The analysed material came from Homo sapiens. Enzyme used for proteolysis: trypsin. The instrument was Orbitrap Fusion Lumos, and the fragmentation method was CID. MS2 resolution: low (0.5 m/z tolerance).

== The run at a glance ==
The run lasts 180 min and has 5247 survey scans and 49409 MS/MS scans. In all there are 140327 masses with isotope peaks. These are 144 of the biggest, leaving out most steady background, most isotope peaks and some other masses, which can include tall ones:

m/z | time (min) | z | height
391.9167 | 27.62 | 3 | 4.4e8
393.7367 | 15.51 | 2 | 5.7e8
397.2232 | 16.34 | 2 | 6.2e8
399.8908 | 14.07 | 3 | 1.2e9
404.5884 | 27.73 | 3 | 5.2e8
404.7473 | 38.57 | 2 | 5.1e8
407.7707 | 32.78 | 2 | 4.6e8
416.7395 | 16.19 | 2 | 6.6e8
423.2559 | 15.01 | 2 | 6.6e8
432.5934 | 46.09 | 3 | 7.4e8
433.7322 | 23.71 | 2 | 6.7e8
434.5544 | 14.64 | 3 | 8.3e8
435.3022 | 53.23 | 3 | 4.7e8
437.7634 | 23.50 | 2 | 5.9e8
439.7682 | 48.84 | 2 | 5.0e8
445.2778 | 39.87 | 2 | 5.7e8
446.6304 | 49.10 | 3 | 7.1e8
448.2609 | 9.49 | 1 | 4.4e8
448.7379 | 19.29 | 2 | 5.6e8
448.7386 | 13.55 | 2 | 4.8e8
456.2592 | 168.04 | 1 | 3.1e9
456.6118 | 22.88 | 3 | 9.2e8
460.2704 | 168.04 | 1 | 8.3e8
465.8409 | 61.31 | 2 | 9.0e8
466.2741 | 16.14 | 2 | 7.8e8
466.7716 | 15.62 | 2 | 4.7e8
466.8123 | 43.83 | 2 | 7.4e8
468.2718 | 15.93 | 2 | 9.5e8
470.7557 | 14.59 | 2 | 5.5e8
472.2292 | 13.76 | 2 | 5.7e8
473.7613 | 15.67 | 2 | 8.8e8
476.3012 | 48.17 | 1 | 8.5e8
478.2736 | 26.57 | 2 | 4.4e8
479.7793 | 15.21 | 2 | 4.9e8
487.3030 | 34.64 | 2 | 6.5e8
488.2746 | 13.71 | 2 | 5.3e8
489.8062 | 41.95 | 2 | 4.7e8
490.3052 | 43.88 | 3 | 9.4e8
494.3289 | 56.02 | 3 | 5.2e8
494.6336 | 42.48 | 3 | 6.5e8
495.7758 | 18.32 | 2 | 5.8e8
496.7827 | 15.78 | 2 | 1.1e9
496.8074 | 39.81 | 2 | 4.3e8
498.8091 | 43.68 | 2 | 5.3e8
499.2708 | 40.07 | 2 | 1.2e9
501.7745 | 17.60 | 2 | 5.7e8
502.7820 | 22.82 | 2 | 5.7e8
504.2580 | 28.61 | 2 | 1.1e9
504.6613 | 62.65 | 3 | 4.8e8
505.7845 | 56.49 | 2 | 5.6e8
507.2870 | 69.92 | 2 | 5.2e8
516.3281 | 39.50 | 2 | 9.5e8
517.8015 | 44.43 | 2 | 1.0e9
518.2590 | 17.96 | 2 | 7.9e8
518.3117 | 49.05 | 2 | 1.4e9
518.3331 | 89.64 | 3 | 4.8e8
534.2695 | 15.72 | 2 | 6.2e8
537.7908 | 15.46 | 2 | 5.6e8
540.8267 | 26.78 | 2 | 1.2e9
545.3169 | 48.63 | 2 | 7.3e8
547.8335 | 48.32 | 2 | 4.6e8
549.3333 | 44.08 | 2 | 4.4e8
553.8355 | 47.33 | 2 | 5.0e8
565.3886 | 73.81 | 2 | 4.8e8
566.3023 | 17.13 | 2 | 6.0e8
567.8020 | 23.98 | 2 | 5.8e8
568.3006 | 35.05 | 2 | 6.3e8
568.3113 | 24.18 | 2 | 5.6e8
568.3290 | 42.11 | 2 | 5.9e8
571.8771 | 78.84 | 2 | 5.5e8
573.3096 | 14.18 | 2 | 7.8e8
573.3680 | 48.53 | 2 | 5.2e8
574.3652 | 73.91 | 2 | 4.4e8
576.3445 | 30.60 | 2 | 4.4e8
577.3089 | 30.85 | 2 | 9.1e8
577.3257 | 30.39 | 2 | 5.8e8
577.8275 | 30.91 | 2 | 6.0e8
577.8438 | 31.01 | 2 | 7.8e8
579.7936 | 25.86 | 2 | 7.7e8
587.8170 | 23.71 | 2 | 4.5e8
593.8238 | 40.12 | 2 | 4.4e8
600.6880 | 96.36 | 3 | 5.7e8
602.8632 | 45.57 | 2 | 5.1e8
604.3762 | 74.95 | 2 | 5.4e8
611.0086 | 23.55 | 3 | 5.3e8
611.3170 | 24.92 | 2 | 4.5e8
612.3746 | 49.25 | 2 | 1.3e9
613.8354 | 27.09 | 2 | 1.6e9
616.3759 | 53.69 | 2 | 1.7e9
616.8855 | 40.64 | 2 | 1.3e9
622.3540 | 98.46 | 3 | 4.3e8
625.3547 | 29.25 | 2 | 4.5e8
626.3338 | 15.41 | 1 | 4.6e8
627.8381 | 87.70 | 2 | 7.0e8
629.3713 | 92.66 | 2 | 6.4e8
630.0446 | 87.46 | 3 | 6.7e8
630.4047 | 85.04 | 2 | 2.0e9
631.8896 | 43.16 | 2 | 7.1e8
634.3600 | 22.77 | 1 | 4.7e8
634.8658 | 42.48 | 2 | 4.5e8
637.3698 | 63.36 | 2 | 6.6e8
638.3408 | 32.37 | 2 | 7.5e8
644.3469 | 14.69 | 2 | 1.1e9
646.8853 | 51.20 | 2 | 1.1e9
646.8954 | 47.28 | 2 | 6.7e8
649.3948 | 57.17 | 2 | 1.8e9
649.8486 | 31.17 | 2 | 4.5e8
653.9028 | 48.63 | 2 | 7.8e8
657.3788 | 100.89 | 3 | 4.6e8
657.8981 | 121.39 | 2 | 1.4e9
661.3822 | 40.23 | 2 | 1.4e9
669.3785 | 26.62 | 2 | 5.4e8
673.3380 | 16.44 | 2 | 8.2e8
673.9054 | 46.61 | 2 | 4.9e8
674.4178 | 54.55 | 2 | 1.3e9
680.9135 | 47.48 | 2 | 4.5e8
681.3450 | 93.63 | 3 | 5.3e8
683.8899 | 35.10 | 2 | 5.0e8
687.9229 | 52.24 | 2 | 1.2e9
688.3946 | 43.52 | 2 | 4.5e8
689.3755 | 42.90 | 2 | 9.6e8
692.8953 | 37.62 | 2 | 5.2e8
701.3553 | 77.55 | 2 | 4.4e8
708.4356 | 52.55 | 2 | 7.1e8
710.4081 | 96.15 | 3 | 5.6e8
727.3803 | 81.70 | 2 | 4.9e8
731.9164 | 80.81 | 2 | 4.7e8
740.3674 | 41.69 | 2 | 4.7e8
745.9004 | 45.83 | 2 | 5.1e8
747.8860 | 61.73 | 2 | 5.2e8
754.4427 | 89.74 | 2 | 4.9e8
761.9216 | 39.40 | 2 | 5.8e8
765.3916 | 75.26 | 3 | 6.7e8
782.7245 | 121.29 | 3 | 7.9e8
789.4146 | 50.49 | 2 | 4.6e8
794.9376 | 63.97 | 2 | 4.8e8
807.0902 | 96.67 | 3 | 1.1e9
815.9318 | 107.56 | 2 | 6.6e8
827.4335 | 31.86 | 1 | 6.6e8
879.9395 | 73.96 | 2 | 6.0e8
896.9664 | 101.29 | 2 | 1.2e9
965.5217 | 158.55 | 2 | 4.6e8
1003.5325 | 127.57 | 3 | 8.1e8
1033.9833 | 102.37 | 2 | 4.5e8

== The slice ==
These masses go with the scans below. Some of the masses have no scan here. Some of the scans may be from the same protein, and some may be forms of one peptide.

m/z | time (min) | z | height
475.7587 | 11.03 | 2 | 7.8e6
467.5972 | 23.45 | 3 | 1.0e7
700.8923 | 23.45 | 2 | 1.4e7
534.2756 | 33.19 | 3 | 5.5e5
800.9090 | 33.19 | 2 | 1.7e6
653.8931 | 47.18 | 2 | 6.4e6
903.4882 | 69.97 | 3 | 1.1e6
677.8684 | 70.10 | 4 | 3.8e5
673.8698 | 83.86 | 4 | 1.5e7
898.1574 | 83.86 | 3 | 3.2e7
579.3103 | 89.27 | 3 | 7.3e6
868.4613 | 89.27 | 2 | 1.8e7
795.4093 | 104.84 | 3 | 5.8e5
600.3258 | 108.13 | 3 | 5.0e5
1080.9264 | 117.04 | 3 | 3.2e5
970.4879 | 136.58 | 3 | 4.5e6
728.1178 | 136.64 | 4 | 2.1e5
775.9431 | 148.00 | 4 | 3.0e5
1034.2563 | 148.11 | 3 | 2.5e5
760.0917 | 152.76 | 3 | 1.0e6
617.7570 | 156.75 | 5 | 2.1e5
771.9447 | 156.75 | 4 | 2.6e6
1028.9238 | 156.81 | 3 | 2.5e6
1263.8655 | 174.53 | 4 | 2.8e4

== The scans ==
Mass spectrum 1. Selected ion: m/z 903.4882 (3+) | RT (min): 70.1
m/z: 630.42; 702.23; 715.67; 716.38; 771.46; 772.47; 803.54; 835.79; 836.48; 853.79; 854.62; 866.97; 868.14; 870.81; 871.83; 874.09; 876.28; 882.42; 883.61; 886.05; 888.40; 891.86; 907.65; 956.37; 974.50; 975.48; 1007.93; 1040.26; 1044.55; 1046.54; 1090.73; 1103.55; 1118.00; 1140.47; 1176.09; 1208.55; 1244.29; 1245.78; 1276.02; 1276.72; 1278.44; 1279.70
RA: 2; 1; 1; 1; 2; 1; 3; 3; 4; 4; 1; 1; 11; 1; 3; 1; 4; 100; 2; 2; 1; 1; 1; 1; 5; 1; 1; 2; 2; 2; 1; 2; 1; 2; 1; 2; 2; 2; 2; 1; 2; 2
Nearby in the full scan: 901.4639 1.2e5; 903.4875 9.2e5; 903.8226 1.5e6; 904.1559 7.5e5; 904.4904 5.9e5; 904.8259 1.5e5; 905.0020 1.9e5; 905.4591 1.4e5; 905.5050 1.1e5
Candidate sequences:
- (+229.16)-SITVTQDEGIRPSTTM(+15.99)EGLAK(+229.16) | 0.90
From: 3-ketoacyl-CoA thiolase, peroxisomal (ACAA1, P09110)
Assigned peaks: 803.54 y13^2 | 868.14 y14^2 | 974.50 b7 | 1103.55 b8 | 975.48 b7 iso1

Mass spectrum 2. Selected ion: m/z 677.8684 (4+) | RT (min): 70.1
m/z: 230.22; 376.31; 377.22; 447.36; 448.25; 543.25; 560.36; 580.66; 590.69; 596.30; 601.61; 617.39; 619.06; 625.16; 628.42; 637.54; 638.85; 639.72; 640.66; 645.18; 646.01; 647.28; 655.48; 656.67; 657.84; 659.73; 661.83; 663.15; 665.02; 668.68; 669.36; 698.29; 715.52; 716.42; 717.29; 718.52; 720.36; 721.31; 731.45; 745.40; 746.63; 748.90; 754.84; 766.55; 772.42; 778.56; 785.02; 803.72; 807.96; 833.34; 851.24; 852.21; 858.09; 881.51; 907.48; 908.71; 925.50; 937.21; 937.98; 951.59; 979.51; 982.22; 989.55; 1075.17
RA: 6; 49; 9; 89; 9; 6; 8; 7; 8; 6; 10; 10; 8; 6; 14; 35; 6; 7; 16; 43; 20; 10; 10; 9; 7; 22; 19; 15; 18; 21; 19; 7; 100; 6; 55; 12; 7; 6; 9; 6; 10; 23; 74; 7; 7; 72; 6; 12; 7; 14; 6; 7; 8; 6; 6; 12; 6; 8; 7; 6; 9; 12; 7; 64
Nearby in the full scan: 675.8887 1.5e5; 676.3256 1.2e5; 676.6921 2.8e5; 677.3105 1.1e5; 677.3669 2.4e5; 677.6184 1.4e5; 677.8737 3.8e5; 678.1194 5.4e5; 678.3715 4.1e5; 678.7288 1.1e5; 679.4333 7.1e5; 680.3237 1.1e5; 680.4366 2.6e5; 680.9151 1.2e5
Candidate sequences:
- (+229.16)-SITVTQDEGIRPSTTM(+15.99)EGLAK(+229.16) | 0.99
From: 3-ketoacyl-CoA thiolase, peroxisomal (ACAA1, P09110)
Assigned peaks: 376.31 y1 | 447.36 y2 | 560.36 y3 | 617.39 y4 | 746.63 y5 | 640.66 y10^2 | 803.72 y13^2 | 925.50 y15^2 | 989.55 y16^2 | 731.45 b5 | 637.54 b10^2 | 715.52 b11^2 | 858.09 b14^2 | 908.71 b15^2 | 982.22 b16^2 | 1075.17 b18^2 | 628.42 b10-H2O^2 | 377.22 y1 iso1 | 448.25 y2 iso1

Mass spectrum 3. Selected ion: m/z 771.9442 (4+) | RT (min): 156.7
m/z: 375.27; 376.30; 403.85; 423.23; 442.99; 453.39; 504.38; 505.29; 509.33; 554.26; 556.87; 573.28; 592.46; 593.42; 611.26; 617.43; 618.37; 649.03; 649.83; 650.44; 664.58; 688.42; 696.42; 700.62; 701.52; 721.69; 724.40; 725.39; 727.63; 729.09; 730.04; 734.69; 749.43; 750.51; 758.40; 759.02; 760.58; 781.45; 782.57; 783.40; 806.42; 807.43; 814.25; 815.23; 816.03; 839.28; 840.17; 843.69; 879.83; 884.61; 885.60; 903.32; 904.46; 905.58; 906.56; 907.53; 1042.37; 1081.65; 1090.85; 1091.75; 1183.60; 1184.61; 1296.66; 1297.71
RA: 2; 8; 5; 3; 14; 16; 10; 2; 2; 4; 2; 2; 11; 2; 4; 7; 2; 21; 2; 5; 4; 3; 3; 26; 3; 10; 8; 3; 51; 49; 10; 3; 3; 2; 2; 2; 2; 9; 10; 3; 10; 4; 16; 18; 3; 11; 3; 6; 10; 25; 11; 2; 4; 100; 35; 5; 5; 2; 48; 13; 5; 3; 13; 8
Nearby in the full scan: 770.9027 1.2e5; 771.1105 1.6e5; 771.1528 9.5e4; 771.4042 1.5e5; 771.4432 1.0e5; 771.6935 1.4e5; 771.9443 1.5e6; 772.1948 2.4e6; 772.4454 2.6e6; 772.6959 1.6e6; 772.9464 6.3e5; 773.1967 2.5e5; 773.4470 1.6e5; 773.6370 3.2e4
Candidate sequences:
- (+229.16)-SYAVVGVPPDIMGIGPAYAIPVALQK(+229.16) | 0.99
From: 3-ketoacyl-CoA thiolase, peroxisomal (ACAA1, P09110)
Assigned peaks: 376.30 y1 | 504.38 y2 | 617.43 y3 | 688.42 y4 | 884.61 y6 | 442.99 y6^2 | 700.62 y11^2 | 729.09 y12^2 | 814.25 y14^2 | 879.83 y15^2 | 1042.37 y18^2 | 1090.85 y19^2 | 650.44 b4 | 749.43 b5 | 806.42 b6 | 905.58 b7 | 453.39 b7^2 | 815.23 b14^2 | 843.69 b15^2 | 505.29 y2 iso1 | 618.37 y3 iso1 | 807.43 b6 iso1 | 885.60 y6 iso1 | 906.56 b7 iso1

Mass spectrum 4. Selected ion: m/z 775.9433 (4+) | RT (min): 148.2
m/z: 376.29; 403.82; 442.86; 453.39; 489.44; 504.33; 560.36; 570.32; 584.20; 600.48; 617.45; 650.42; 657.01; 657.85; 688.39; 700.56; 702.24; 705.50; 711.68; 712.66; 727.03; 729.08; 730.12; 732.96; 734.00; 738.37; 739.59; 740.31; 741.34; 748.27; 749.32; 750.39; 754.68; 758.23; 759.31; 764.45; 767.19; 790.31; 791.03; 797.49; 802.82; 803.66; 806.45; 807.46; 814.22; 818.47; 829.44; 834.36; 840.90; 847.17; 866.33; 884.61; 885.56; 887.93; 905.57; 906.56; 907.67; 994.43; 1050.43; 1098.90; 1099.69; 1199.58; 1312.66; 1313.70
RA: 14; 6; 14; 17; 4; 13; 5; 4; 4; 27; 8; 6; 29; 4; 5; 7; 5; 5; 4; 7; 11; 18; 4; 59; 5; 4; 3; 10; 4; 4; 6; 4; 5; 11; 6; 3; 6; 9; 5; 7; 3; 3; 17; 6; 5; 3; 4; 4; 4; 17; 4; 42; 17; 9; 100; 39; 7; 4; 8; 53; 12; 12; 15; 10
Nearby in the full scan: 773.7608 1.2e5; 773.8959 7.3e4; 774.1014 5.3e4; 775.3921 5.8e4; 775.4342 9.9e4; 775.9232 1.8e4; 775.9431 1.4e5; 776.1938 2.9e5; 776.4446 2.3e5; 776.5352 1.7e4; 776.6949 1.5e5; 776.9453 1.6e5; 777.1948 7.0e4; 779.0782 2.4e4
Against scan 3, the neutral mass is about 16.00 Da heavier. The peaks in common include scan 3's y1, y2, y3, y4, y6, y6^2, y11^2 and y12^2. Moved by the same mass, divided by the ion's charge: scan 3's y15^2 to 887.93, y19^2 to 1098.90.
Candidate sequences:
- (+229.16)-SYAVVGVPPDIM(+15.99)GIGPAYAIPVALQK(+229.16) | 0.99
From: 3-ketoacyl-CoA thiolase, peroxisomal (ACAA1, P09110)
Assigned peaks: 376.29 y1 | 504.33 y2 | 617.45 y3 | 688.39 y4 | 884.61 y6 | 442.86 y6^2 | 700.56 y11^2 | 729.08 y12^2 | 887.93 y15^2 | 1098.90 y19^2 | 650.42 b4 | 806.45 b6 | 905.57 b7 | 453.39 b7^2 | 600.48 y3-NH3 | 807.46 b6 iso1 | 885.56 y6 iso1 | 906.56 b7 iso1

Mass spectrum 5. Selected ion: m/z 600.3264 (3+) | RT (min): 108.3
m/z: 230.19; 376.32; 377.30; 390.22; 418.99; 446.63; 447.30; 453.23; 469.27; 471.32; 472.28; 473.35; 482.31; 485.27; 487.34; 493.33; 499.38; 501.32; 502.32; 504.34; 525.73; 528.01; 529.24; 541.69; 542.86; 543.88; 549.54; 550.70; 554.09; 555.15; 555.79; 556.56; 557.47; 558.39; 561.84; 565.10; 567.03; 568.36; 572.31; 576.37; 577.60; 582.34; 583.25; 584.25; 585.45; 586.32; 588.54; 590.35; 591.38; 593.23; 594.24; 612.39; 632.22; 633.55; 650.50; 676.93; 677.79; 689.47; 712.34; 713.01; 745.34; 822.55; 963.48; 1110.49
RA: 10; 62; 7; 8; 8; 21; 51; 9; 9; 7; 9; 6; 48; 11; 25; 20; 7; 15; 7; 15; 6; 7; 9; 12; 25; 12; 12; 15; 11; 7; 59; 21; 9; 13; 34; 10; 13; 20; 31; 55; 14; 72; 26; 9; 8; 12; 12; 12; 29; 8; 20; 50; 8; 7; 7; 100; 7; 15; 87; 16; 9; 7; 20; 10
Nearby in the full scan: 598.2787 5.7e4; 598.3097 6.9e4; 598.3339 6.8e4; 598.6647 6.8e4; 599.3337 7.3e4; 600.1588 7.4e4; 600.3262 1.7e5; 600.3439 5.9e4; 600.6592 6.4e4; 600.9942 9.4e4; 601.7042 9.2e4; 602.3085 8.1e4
Candidate sequences:
- (+229.16)-DTEAVM(+15.99)AFLEAK(+229.16) | 0.99
From: Centrosomal protein of 170 kDa (CEP170, Q5SW79)
Assigned peaks: 376.32 y1 | 447.30 y2 | 576.37 y3 | 689.47 y4 | 418.99 y5^2 | 528.01 y7^2 | 745.34 b5 | 446.63 b6^2 | 963.48 b7 | 482.31 b7^2 | 1110.49 b8 | 555.79 b8^2 | 612.39 b9^2 | 676.93 b10^2 | 712.34 b11^2 | 558.39 y3-H2O | 568.36 y8-H2O^2 | 377.30 y1 iso1

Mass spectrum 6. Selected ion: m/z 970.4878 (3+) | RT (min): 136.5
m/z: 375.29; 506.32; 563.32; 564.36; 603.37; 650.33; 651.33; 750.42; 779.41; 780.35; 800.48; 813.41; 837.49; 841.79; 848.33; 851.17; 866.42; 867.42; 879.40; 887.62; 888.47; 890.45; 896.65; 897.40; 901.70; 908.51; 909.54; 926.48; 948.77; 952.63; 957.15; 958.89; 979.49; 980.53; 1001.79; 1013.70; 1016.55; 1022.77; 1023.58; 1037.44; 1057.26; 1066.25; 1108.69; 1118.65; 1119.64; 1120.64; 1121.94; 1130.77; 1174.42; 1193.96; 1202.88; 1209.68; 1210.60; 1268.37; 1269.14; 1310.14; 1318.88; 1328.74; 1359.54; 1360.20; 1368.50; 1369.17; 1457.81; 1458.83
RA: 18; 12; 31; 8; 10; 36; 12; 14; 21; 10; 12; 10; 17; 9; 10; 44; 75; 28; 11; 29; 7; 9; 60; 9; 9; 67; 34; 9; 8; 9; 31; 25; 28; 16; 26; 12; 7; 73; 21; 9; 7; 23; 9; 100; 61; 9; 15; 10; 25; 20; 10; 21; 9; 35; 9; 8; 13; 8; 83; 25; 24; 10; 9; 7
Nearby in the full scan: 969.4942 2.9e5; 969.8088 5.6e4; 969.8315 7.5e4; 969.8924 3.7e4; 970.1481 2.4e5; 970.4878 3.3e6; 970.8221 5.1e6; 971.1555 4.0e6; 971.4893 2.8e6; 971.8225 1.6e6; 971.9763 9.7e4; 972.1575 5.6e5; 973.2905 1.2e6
Candidate sequences:
- (+229.16)-IMEFSAPLPLENETEISESGMTVR | 0.99
From: Centrosomal protein of 170 kDa (CEP170, Q5SW79)
Assigned peaks: 375.29 y3 | 506.32 y4 | 563.32 y5 | 650.33 y6 | 779.41 y7 | 866.42 y8 | 979.49 y9 | 1108.69 y10 | 1209.68 y11 | 896.65 y16^2 | 1001.79 y18^2 | 1037.44 y19^2 | 603.37 b3 | 750.42 b4 | 837.49 b5 | 908.51 b6 | 1118.65 b8 | 1328.74 b10 | 1457.81 b11 | 851.17 b13^2 | 901.70 b14^2 | 1022.77 b16^2 | 1066.25 b17^2 | 1130.77 b18^2 | 1174.42 b19^2 | 1202.88 b20^2 | 1268.37 b21^2 | 1318.88 b22^2 | 1368.50 b23^2 | 887.62 y16-H2O^2 | 890.45 b6-H2O | 957.15 b15-H2O^2 | 1013.70 b16-H2O^2 | 1057.26 b17-H2O^2 | 1359.54 b23-H2O^2 | 848.33 y15^2 or y8-H2O | 564.36 y5 iso1 | 651.33 y6 iso1 | 780.35 y7 iso1 | 867.42 y8 iso1 | 909.54 b6 iso1 | 980.53 y9 iso1 | 1119.64 b8 iso1 | 1210.60 y11 iso1 | 1458.83 b11 iso1

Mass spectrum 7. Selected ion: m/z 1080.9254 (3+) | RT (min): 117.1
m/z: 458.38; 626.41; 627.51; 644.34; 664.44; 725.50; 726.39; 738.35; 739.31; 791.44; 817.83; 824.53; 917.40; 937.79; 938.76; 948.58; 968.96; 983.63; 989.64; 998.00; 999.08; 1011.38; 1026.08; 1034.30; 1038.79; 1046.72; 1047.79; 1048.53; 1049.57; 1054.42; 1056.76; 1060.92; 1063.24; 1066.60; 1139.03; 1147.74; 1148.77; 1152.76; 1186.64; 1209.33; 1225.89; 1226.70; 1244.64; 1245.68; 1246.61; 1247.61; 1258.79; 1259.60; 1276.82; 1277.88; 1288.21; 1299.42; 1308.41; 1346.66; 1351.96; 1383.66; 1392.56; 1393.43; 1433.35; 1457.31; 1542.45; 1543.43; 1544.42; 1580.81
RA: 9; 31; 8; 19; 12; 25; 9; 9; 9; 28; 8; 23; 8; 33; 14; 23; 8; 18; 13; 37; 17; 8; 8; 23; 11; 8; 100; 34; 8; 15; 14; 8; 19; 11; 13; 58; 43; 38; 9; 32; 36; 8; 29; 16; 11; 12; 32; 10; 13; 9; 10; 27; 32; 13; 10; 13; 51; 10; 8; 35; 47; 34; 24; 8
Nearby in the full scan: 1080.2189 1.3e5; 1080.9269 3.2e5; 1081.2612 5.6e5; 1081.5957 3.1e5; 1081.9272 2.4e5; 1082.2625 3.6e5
Candidate sequences:
- (+229.16)-VEGEFPTEEVTC(+57.02)K(+229.16)EPILVVSYK(+229.16) | 0.99
From: Pseudouridylate synthase RPUSD2 (RPUSD2, Q8IZ73)
Assigned peaks: 626.41 y3 | 725.50 y4 | 824.53 y5 | 937.79 y6 | 1147.74 y8 | 1276.82 y9 | 998.00 y13^2 | 1225.89 y17^2 | 1392.56 y20^2 | 458.38 b2 | 644.34 b4 | 791.44 b5 | 989.64 b7 | 1247.61 b9 | 1346.66 b10 | 1047.79 b14^2 | 1152.76 b16^2 | 1209.33 b17^2 | 1258.79 b18^2 | 1308.41 b19^2 | 1351.96 b20^2 | 1433.35 b21^2 | 1038.79 b14-H2O^2 | 817.83 y17^3 or y10^2 | 1299.42 y18^2 or b19-H2O^2 | 627.51 y3 iso1 | 726.39 y4 iso1 | 938.76 y6 iso1 | 1148.77 y8 iso1 | 1277.88 y9 iso1

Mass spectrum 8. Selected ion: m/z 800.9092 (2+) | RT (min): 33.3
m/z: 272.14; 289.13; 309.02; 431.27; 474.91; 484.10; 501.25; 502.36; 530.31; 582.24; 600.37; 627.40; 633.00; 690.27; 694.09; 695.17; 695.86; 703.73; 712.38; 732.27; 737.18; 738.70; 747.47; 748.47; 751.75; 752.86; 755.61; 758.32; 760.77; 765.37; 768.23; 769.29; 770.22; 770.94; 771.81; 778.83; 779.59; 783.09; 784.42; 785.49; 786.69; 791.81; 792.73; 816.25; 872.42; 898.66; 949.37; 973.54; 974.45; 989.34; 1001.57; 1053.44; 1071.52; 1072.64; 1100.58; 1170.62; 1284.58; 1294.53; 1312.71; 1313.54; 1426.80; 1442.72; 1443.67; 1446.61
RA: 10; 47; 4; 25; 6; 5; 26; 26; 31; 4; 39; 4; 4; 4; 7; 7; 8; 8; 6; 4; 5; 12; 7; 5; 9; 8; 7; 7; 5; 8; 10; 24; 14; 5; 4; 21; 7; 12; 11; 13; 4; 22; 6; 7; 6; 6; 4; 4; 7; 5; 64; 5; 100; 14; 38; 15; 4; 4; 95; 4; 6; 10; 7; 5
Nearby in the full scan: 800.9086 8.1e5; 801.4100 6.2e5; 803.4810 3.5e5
Candidate sequences:
- (+229.16)-SNVPSASEVPDNR | 0.99
From: E3 ubiquitin-protein ligase MARCHF7 (MARCHF7, Q9H992)
Assigned peaks: 289.13 y2 | 501.25 y4 | 600.37 y5 | 974.45 y9 | 1071.52 y10 | 1170.62 y11 | 1284.58 y12 | 431.27 b2 | 530.31 b3 | 627.40 b4 | 785.49 b6 | 872.42 b7 | 1001.57 b8 | 1100.58 b9 | 1312.71 b11 | 1426.80 b12 | 272.14 y2-NH3 | 582.24 y5-H2O | 712.38 y6-NH3 | 1053.44 y10-H2O | 502.36 a3 | 973.54 a8 | 791.81 prec-H2O^2 | 1072.64 y10 iso1 | 1313.54 b11 iso1

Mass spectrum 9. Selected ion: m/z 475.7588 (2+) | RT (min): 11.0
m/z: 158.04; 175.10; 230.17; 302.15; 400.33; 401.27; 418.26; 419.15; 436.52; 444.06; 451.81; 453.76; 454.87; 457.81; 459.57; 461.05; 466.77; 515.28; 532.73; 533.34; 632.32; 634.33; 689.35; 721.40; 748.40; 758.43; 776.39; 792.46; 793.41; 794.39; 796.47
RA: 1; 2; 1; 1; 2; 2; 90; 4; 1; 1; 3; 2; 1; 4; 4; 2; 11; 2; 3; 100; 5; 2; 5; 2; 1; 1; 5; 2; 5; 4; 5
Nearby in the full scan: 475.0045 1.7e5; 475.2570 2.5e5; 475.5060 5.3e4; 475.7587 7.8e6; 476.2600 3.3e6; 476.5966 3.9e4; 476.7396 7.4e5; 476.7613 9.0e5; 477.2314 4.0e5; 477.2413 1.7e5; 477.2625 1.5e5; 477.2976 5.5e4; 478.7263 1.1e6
Candidate sequences:
- (+229.16)-STDVGSR | 0.99
From: Centrosomal protein of 170 kDa (CEP170, Q5SW79)
Assigned peaks: 175.10 y1 | 632.32 b4 | 689.35 b5 | 776.39 b6 | 758.43 b6-H2O | 418.26 y4 or b2 | 533.34 y5 or b3 | 466.77 prec-H2O^2

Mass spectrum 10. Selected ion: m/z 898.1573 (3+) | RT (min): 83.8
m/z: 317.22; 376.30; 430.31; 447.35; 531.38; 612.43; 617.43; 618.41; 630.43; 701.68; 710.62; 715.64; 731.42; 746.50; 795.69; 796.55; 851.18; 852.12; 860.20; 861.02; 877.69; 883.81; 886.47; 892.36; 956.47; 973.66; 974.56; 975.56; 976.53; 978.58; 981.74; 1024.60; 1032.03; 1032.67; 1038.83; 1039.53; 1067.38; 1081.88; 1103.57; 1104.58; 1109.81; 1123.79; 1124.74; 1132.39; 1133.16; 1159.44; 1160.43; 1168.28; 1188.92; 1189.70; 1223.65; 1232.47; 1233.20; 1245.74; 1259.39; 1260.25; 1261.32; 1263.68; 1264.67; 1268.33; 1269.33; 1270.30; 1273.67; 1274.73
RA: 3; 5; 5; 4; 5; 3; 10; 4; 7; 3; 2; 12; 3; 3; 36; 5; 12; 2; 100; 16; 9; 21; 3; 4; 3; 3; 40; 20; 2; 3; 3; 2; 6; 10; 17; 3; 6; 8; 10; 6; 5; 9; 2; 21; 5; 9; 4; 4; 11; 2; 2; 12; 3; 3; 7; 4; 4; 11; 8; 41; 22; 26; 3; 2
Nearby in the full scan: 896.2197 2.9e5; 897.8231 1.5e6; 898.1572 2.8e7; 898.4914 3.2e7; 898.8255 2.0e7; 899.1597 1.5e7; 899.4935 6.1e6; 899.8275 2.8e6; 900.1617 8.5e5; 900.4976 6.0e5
Against scan 1, the neutral mass is about 15.99 Da lighter. The peaks in common include that scan's b7 and b8. Moved by the same mass, divided by the ion's charge: that scan's y13^2 to 795.69, y14^2 to 860.20.
Candidate sequences:
- (+229.16)-SITVTQDEGIRPSTTMEGLAK(+229.16) | 0.99
From: 3-ketoacyl-CoA thiolase, peroxisomal (ACAA1, P09110)
Assigned peaks: 376.30 y1 | 447.35 y2 | 617.43 y4 | 746.50 y5 | 877.69 y6 | 978.58 y7 | 1263.68 y10 | 710.62 y11^2 | 795.69 y13^2 | 860.20 y14^2 | 981.74 y16^2 | 1032.03 y17^2 | 1081.88 y18^2 | 1132.39 y19^2 | 1188.92 y20^2 | 317.22 b1 | 531.38 b3 | 630.43 b4 | 731.42 b5 | 974.56 b7 | 1103.57 b8 | 1273.67 b10 | 715.64 b11^2 | 1038.83 b17^2 | 1123.79 b19^2 | 1159.44 b20^2 | 851.18 y14-H2O^2 | 612.43 b4-H2O | 956.47 b7-H2O | 618.41 y4 iso1 | 975.56 b7 iso1 | 1104.58 b8 iso1 | 1264.67 y10 iso1 | 1274.73 b10 iso1

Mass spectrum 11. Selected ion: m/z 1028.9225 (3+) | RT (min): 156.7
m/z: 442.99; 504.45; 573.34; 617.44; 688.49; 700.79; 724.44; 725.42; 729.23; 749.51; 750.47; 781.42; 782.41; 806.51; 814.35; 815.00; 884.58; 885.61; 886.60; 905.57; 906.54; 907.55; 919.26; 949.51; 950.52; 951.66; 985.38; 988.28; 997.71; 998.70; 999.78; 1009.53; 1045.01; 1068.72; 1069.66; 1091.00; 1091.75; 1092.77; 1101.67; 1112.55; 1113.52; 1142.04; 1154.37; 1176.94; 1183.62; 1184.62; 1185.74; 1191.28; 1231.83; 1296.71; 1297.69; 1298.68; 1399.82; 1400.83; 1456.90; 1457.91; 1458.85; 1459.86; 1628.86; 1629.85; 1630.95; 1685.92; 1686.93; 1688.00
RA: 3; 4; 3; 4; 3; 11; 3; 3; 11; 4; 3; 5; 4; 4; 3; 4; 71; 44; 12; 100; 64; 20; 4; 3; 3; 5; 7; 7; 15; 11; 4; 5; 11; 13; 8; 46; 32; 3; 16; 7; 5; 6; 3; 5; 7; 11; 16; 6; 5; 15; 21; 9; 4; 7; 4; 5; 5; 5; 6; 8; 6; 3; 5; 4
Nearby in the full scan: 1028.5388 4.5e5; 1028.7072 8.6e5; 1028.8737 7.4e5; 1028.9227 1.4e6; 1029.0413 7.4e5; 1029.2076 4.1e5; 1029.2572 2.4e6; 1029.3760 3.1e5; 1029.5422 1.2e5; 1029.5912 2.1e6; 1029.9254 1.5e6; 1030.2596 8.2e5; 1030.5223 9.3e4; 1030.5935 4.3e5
The same neutral mass as scan 3, in a different charge state and at about the same time. Recurring here: scan 3's y2, y3, y4, y6, y6^2, y11^2, y12^2 and y19^2.
Candidate sequences:
- (+229.16)-SYAVVGVPPDIMGIGPAYAIPVALQK(+229.16) | 0.99
From: 3-ketoacyl-CoA thiolase, peroxisomal (ACAA1, P09110)
Assigned peaks: 504.45 y2 | 617.44 y3 | 688.49 y4 | 884.58 y6 | 442.99 y6^2 | 997.71 y7 | 1068.72 y8 | 1231.83 y9 | 1399.82 y11 | 700.79 y11^2 | 1456.90 y12 | 729.23 y12^2 | 1091.00 y19^2 | 749.51 b5 | 806.51 b6 | 905.57 b7 | 1628.86 b14 | 815.00 b14^2 | 1685.92 b15 | 1045.01 b19^2 | 885.61 y6 iso1 | 906.54 b7 iso1 | 998.70 y7 iso1 | 1069.66 y8 iso1

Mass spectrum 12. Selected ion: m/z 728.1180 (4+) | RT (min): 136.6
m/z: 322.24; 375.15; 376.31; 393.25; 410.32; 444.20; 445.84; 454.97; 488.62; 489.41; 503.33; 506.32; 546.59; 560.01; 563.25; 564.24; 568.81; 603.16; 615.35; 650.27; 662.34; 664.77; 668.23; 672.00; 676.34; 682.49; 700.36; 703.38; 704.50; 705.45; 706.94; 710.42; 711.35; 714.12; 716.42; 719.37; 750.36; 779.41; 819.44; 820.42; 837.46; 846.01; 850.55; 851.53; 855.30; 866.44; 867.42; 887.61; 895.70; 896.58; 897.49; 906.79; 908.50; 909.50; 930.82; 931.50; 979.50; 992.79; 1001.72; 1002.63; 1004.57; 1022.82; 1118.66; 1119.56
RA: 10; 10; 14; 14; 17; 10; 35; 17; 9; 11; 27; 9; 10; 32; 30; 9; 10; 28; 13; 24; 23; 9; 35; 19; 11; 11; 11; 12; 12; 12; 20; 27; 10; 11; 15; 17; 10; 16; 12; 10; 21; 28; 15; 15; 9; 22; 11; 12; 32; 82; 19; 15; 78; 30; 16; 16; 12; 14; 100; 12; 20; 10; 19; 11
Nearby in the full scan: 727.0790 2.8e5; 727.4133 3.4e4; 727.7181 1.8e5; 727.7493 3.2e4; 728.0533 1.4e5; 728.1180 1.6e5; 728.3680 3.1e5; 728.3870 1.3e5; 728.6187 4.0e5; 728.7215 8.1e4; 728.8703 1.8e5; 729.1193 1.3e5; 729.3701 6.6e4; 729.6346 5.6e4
Same neutral mass as scan 6, in a different charge state and at about the same time. Shared peaks include that scan's y4, y5, y6, y7, y8, y9, y16^2 and y18^2.
Candidate sequences:
- (+229.16)-IMEFSAPLPLENETEISESGMTVR | 0.99
From: Centrosomal protein of 170 kDa (CEP170, Q5SW79)
Assigned peaks: 375.15 y3 | 506.32 y4 | 563.25 y5 | 650.27 y6 | 779.41 y7 | 866.44 y8 | 979.50 y9 | 896.58 y16^2 | 1001.72 y18^2 | 750.36 b4 | 837.46 b5 | 908.50 b6 | 1118.66 b8 | 560.01 b8^2 | 1022.82 b16^2 | 819.44 b5-H2O | 564.24 y5 iso1 | 867.42 y8 iso1 | 909.50 b6 iso1 | 1119.56 b8 iso1

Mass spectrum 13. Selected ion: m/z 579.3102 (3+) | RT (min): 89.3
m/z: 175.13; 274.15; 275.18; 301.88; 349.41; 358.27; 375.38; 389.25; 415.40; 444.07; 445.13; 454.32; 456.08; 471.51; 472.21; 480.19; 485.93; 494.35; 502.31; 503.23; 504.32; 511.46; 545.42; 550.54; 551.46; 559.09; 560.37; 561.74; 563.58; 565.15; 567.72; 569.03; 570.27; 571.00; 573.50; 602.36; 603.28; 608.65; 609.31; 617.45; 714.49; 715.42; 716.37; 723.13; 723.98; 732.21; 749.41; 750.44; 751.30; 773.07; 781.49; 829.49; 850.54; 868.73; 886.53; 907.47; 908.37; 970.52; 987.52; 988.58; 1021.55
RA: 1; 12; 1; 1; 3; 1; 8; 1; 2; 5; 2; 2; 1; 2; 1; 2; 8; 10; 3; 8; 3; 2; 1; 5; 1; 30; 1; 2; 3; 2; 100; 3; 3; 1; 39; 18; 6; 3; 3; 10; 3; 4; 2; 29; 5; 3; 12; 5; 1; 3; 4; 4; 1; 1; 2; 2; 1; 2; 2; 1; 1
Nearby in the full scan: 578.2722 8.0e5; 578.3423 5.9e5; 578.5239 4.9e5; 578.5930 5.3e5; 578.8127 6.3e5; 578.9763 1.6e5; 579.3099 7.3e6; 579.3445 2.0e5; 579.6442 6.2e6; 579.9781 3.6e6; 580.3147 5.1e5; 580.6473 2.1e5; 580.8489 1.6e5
Candidate sequences:
- (+229.16)-DLGSLNGTFVNDVR | 0.99
From: Centrosomal protein of 170 kDa (CEP170, Q5SW79)
Assigned peaks: 274.15 y2 | 503.23 y4 | 749.41 y6 | 375.38 y6^2 | 907.47 y8 | 454.32 y8^2 | 1021.55 y9 | 511.46 y9^2 | 715.42 b5 | 829.49 b6 | 886.53 b7 | 987.52 b8 | 494.35 b8^2 | 617.45 b10^2 | 781.49 b13^2 | 502.31 y9-H2O^2 | 723.13 b12-H2O^2 | 559.09 b9-H2O^2 or y10-H2O^2 | 567.72 y10^2 or b9^2 | 602.36 y5 or b4 | 573.50 prec-H2O^3 | 504.32 y4 iso1 | 716.37 b5 iso1 | 750.44 y6 iso1 | 908.37 y8 iso1 | 988.58 b8 iso1

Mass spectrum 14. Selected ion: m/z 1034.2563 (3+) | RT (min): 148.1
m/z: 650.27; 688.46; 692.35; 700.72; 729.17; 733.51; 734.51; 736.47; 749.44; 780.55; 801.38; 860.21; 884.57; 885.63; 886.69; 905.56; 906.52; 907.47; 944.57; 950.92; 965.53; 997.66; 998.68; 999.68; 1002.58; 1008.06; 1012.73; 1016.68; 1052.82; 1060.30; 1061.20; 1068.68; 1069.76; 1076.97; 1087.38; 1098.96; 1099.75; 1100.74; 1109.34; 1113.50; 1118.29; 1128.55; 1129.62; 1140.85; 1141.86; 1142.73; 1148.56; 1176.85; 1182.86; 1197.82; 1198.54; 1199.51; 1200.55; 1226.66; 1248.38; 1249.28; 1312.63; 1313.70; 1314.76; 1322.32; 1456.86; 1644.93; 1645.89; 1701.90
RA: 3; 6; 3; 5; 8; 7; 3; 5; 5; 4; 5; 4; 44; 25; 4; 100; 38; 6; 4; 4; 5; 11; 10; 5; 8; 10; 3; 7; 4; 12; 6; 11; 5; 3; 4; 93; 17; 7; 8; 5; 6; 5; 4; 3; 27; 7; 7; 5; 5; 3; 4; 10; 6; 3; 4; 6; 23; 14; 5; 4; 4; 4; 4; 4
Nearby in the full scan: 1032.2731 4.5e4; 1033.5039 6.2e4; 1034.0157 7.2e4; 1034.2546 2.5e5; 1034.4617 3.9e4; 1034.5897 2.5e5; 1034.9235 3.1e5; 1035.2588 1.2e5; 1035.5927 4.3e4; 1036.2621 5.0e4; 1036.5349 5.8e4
The same neutral mass as scan 4, at another charge and at about the same time. The peaks in common include that scan's b4, b7, y4, y6 and y19^2.
Candidate sequences:
- (+229.16)-SYAVVGVPPDIM(+15.99)GIGPAYAIPVALQK(+229.16) | 0.90
From: 3-ketoacyl-CoA thiolase, peroxisomal (ACAA1, P09110)
Assigned peaks: 688.46 y4 | 884.57 y6 | 997.66 y7 | 1068.68 y8 | 1456.86 y12 | 1098.96 y19^2 | 1176.85 y21^2 | 650.27 b4 | 749.44 b5 | 905.56 b7 | 1002.58 b8 | 1644.93 b14 | 1701.90 b15 | 1109.34 b20^2 | 1008.06 b18-H2O^2 | 885.63 y6 iso1 | 906.52 b7 iso1 | 1069.76 y8 iso1 | 1645.89 b14 iso1

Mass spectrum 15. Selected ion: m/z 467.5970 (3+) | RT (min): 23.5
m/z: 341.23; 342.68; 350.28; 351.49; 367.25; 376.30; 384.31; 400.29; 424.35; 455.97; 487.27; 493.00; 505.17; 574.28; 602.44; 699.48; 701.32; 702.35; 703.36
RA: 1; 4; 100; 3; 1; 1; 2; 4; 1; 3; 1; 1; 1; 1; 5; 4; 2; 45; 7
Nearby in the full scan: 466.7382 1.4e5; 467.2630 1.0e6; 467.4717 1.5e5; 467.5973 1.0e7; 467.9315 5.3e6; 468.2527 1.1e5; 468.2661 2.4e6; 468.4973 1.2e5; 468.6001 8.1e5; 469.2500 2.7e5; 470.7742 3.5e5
Candidate sequences:
- (+229.16)-QESQPPEK(+229.16) | 0.99
From: Centrosomal protein of 170 kDa (CEP170, Q5SW79)
Assigned peaks: 602.44 y3 | 699.48 y4 | 350.28 y4^2 | 702.35 b4 | 400.29 b5^2 | 342.68 b4-H2O^2 | 703.36 b4 iso1

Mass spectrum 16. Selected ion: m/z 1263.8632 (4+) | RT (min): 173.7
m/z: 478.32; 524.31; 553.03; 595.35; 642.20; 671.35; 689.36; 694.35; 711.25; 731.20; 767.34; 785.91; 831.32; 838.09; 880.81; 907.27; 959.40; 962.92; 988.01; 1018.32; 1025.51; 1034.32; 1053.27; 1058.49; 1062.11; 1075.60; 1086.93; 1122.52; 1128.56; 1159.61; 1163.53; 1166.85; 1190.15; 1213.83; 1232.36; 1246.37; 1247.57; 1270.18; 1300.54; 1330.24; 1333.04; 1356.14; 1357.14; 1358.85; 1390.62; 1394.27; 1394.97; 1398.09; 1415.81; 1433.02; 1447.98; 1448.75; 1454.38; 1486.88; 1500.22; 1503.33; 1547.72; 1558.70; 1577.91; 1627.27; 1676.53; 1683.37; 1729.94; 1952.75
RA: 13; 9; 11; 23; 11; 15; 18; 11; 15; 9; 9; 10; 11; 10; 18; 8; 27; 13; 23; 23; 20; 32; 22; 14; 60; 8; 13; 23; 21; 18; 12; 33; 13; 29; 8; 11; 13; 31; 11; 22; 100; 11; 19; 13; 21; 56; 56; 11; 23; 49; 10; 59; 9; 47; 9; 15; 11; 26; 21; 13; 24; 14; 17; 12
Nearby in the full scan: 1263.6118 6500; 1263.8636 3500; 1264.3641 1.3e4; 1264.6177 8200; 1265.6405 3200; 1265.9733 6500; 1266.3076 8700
Candidate sequences: no reliable match

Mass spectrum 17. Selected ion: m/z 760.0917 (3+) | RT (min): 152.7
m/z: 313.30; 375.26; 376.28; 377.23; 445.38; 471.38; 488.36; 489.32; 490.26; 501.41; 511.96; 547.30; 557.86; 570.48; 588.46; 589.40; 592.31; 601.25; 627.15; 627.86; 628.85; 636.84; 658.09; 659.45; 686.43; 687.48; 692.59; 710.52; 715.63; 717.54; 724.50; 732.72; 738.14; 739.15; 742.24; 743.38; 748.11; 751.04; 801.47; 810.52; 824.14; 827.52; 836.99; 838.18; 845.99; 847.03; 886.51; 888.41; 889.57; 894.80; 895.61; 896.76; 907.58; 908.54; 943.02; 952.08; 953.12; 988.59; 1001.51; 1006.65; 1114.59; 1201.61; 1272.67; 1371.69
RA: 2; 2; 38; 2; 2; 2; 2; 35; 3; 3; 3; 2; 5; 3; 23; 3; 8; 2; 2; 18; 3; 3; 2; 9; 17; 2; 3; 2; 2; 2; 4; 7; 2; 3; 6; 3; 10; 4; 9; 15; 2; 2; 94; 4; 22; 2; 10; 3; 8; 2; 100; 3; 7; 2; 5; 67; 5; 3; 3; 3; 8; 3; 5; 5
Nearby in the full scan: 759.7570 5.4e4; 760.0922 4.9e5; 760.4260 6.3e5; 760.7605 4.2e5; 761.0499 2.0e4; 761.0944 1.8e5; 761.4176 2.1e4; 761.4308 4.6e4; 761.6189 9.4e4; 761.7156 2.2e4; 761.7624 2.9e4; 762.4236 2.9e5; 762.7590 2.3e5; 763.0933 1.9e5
Candidate sequences:
- (+229.16)-DTTPDELLSAVM(+15.99)TAVLK(+229.16) | 0.99
From: 3-ketoacyl-CoA thiolase, peroxisomal (ACAA1, P09110)
Assigned peaks: 376.28 y1 | 489.32 y2 | 588.46 y3 | 659.45 y4 | 907.58 y6 | 1006.65 y7 | 547.30 b3 | 888.41 b6 | 1001.51 b7 | 1114.59 b8 | 557.86 b8^2 | 1201.61 b9 | 601.25 b9^2 | 1272.67 b10 | 636.84 b10^2 | 1371.69 b11 | 686.43 b11^2 | 810.52 b13^2 | 845.99 b14^2 | 895.61 b15^2 | 952.08 b16^2 | 471.38 y2-H2O | 570.48 y3-H2O | 889.57 y6-H2O | 988.59 y7-H2O | 592.31 b9-H2O^2 | 627.86 b10-H2O^2 | 801.47 b13-H2O^2 | 836.99 b14-H2O^2 | 886.51 b15-H2O^2 | 943.02 b16-H2O^2 | 377.23 y1 iso1 | 490.26 y2 iso1 | 589.40 y3 iso1 | 908.54 y6 iso1

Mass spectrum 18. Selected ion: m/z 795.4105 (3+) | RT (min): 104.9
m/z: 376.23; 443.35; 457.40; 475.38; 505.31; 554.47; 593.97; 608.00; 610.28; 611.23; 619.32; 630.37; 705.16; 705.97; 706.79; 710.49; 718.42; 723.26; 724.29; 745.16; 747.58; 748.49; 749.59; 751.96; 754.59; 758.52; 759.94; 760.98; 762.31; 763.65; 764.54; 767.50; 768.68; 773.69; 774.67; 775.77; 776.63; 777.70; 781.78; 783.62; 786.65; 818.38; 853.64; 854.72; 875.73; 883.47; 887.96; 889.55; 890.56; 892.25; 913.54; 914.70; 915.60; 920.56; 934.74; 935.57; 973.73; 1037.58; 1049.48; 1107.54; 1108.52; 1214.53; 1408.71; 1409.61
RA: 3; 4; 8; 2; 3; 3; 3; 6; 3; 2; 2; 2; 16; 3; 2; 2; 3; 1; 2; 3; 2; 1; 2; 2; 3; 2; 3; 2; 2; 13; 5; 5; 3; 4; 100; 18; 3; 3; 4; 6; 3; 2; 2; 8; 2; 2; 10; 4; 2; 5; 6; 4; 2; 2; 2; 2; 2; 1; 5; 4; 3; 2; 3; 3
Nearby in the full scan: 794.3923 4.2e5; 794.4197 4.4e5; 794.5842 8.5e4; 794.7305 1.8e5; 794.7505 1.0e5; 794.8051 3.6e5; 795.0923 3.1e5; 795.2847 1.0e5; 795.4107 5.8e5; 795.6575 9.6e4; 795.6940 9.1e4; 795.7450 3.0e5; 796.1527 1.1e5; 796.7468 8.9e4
Candidate sequences: no reliable match

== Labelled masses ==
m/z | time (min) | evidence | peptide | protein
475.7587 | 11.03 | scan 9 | (+229.16)-STDVGSR | CEP170
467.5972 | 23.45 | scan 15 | (+229.16)-QESQPPEK(+229.16) | CEP170
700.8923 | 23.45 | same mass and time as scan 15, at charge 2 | (+229.16)-QESQPPEK(+229.16) | CEP170
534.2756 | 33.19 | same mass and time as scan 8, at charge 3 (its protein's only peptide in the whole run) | (+229.16)-SNVPSASEVPDNR | MARCHF7 (rests on one peptide)
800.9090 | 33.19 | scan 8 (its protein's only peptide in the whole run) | (+229.16)-SNVPSASEVPDNR | MARCHF7 (rests on one peptide)
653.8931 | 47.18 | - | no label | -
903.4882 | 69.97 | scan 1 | (+229.16)-SITVTQDEGIRPSTTM(+15.99)EGLAK(+229.16) | ACAA1
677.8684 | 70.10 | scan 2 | (+229.16)-SITVTQDEGIRPSTTM(+15.99)EGLAK(+229.16) | ACAA1
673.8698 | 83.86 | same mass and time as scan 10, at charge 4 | (+229.16)-SITVTQDEGIRPSTTMEGLAK(+229.16) | ACAA1
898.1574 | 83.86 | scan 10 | (+229.16)-SITVTQDEGIRPSTTMEGLAK(+229.16) | ACAA1
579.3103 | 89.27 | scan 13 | (+229.16)-DLGSLNGTFVNDVR | CEP170
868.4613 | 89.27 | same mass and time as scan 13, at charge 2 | (+229.16)-DLGSLNGTFVNDVR | CEP170
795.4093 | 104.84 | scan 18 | no label | -
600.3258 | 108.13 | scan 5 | (+229.16)-DTEAVM(+15.99)AFLEAK(+229.16) | CEP170
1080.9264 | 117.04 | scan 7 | (+229.16)-VEGEFPTEEVTC(+57.02)K(+229.16)EPILVVSYK(+229.16) | RPUSD2
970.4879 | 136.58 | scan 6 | (+229.16)-IMEFSAPLPLENETEISESGMTVR | CEP170
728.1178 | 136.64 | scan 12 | (+229.16)-IMEFSAPLPLENETEISESGMTVR | CEP170
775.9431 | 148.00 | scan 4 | (+229.16)-SYAVVGVPPDIM(+15.99)GIGPAYAIPVALQK(+229.16) | ACAA1
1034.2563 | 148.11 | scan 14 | (+229.16)-SYAVVGVPPDIM(+15.99)GIGPAYAIPVALQK(+229.16) | ACAA1
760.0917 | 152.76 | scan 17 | (+229.16)-DTTPDELLSAVM(+15.99)TAVLK(+229.16) | ACAA1
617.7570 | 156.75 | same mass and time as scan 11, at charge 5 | (+229.16)-SYAVVGVPPDIMGIGPAYAIPVALQK(+229.16) | ACAA1
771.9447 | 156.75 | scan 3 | (+229.16)-SYAVVGVPPDIMGIGPAYAIPVALQK(+229.16) | ACAA1
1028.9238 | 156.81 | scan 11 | (+229.16)-SYAVVGVPPDIMGIGPAYAIPVALQK(+229.16) | ACAA1
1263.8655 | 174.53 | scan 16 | no label | -

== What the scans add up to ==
- Scans 1, 2, 3, 4, 10, 11, 14 and 17: 3 peptides of 3-ketoacyl-CoA thiolase, peroxisomal (ACAA1, P09110). These scans cover residues 58-74, 239-259 and 306-331 of its 424 residues.
- Scans 5, 6, 9, 12, 13 and 15: 5 peptides of Centrosomal protein of 170 kDa (CEP170, Q5SW79). These scans cover residues 59-72, 603-626, 783-790, 896-907 and 996-1002 of its 1584 residues.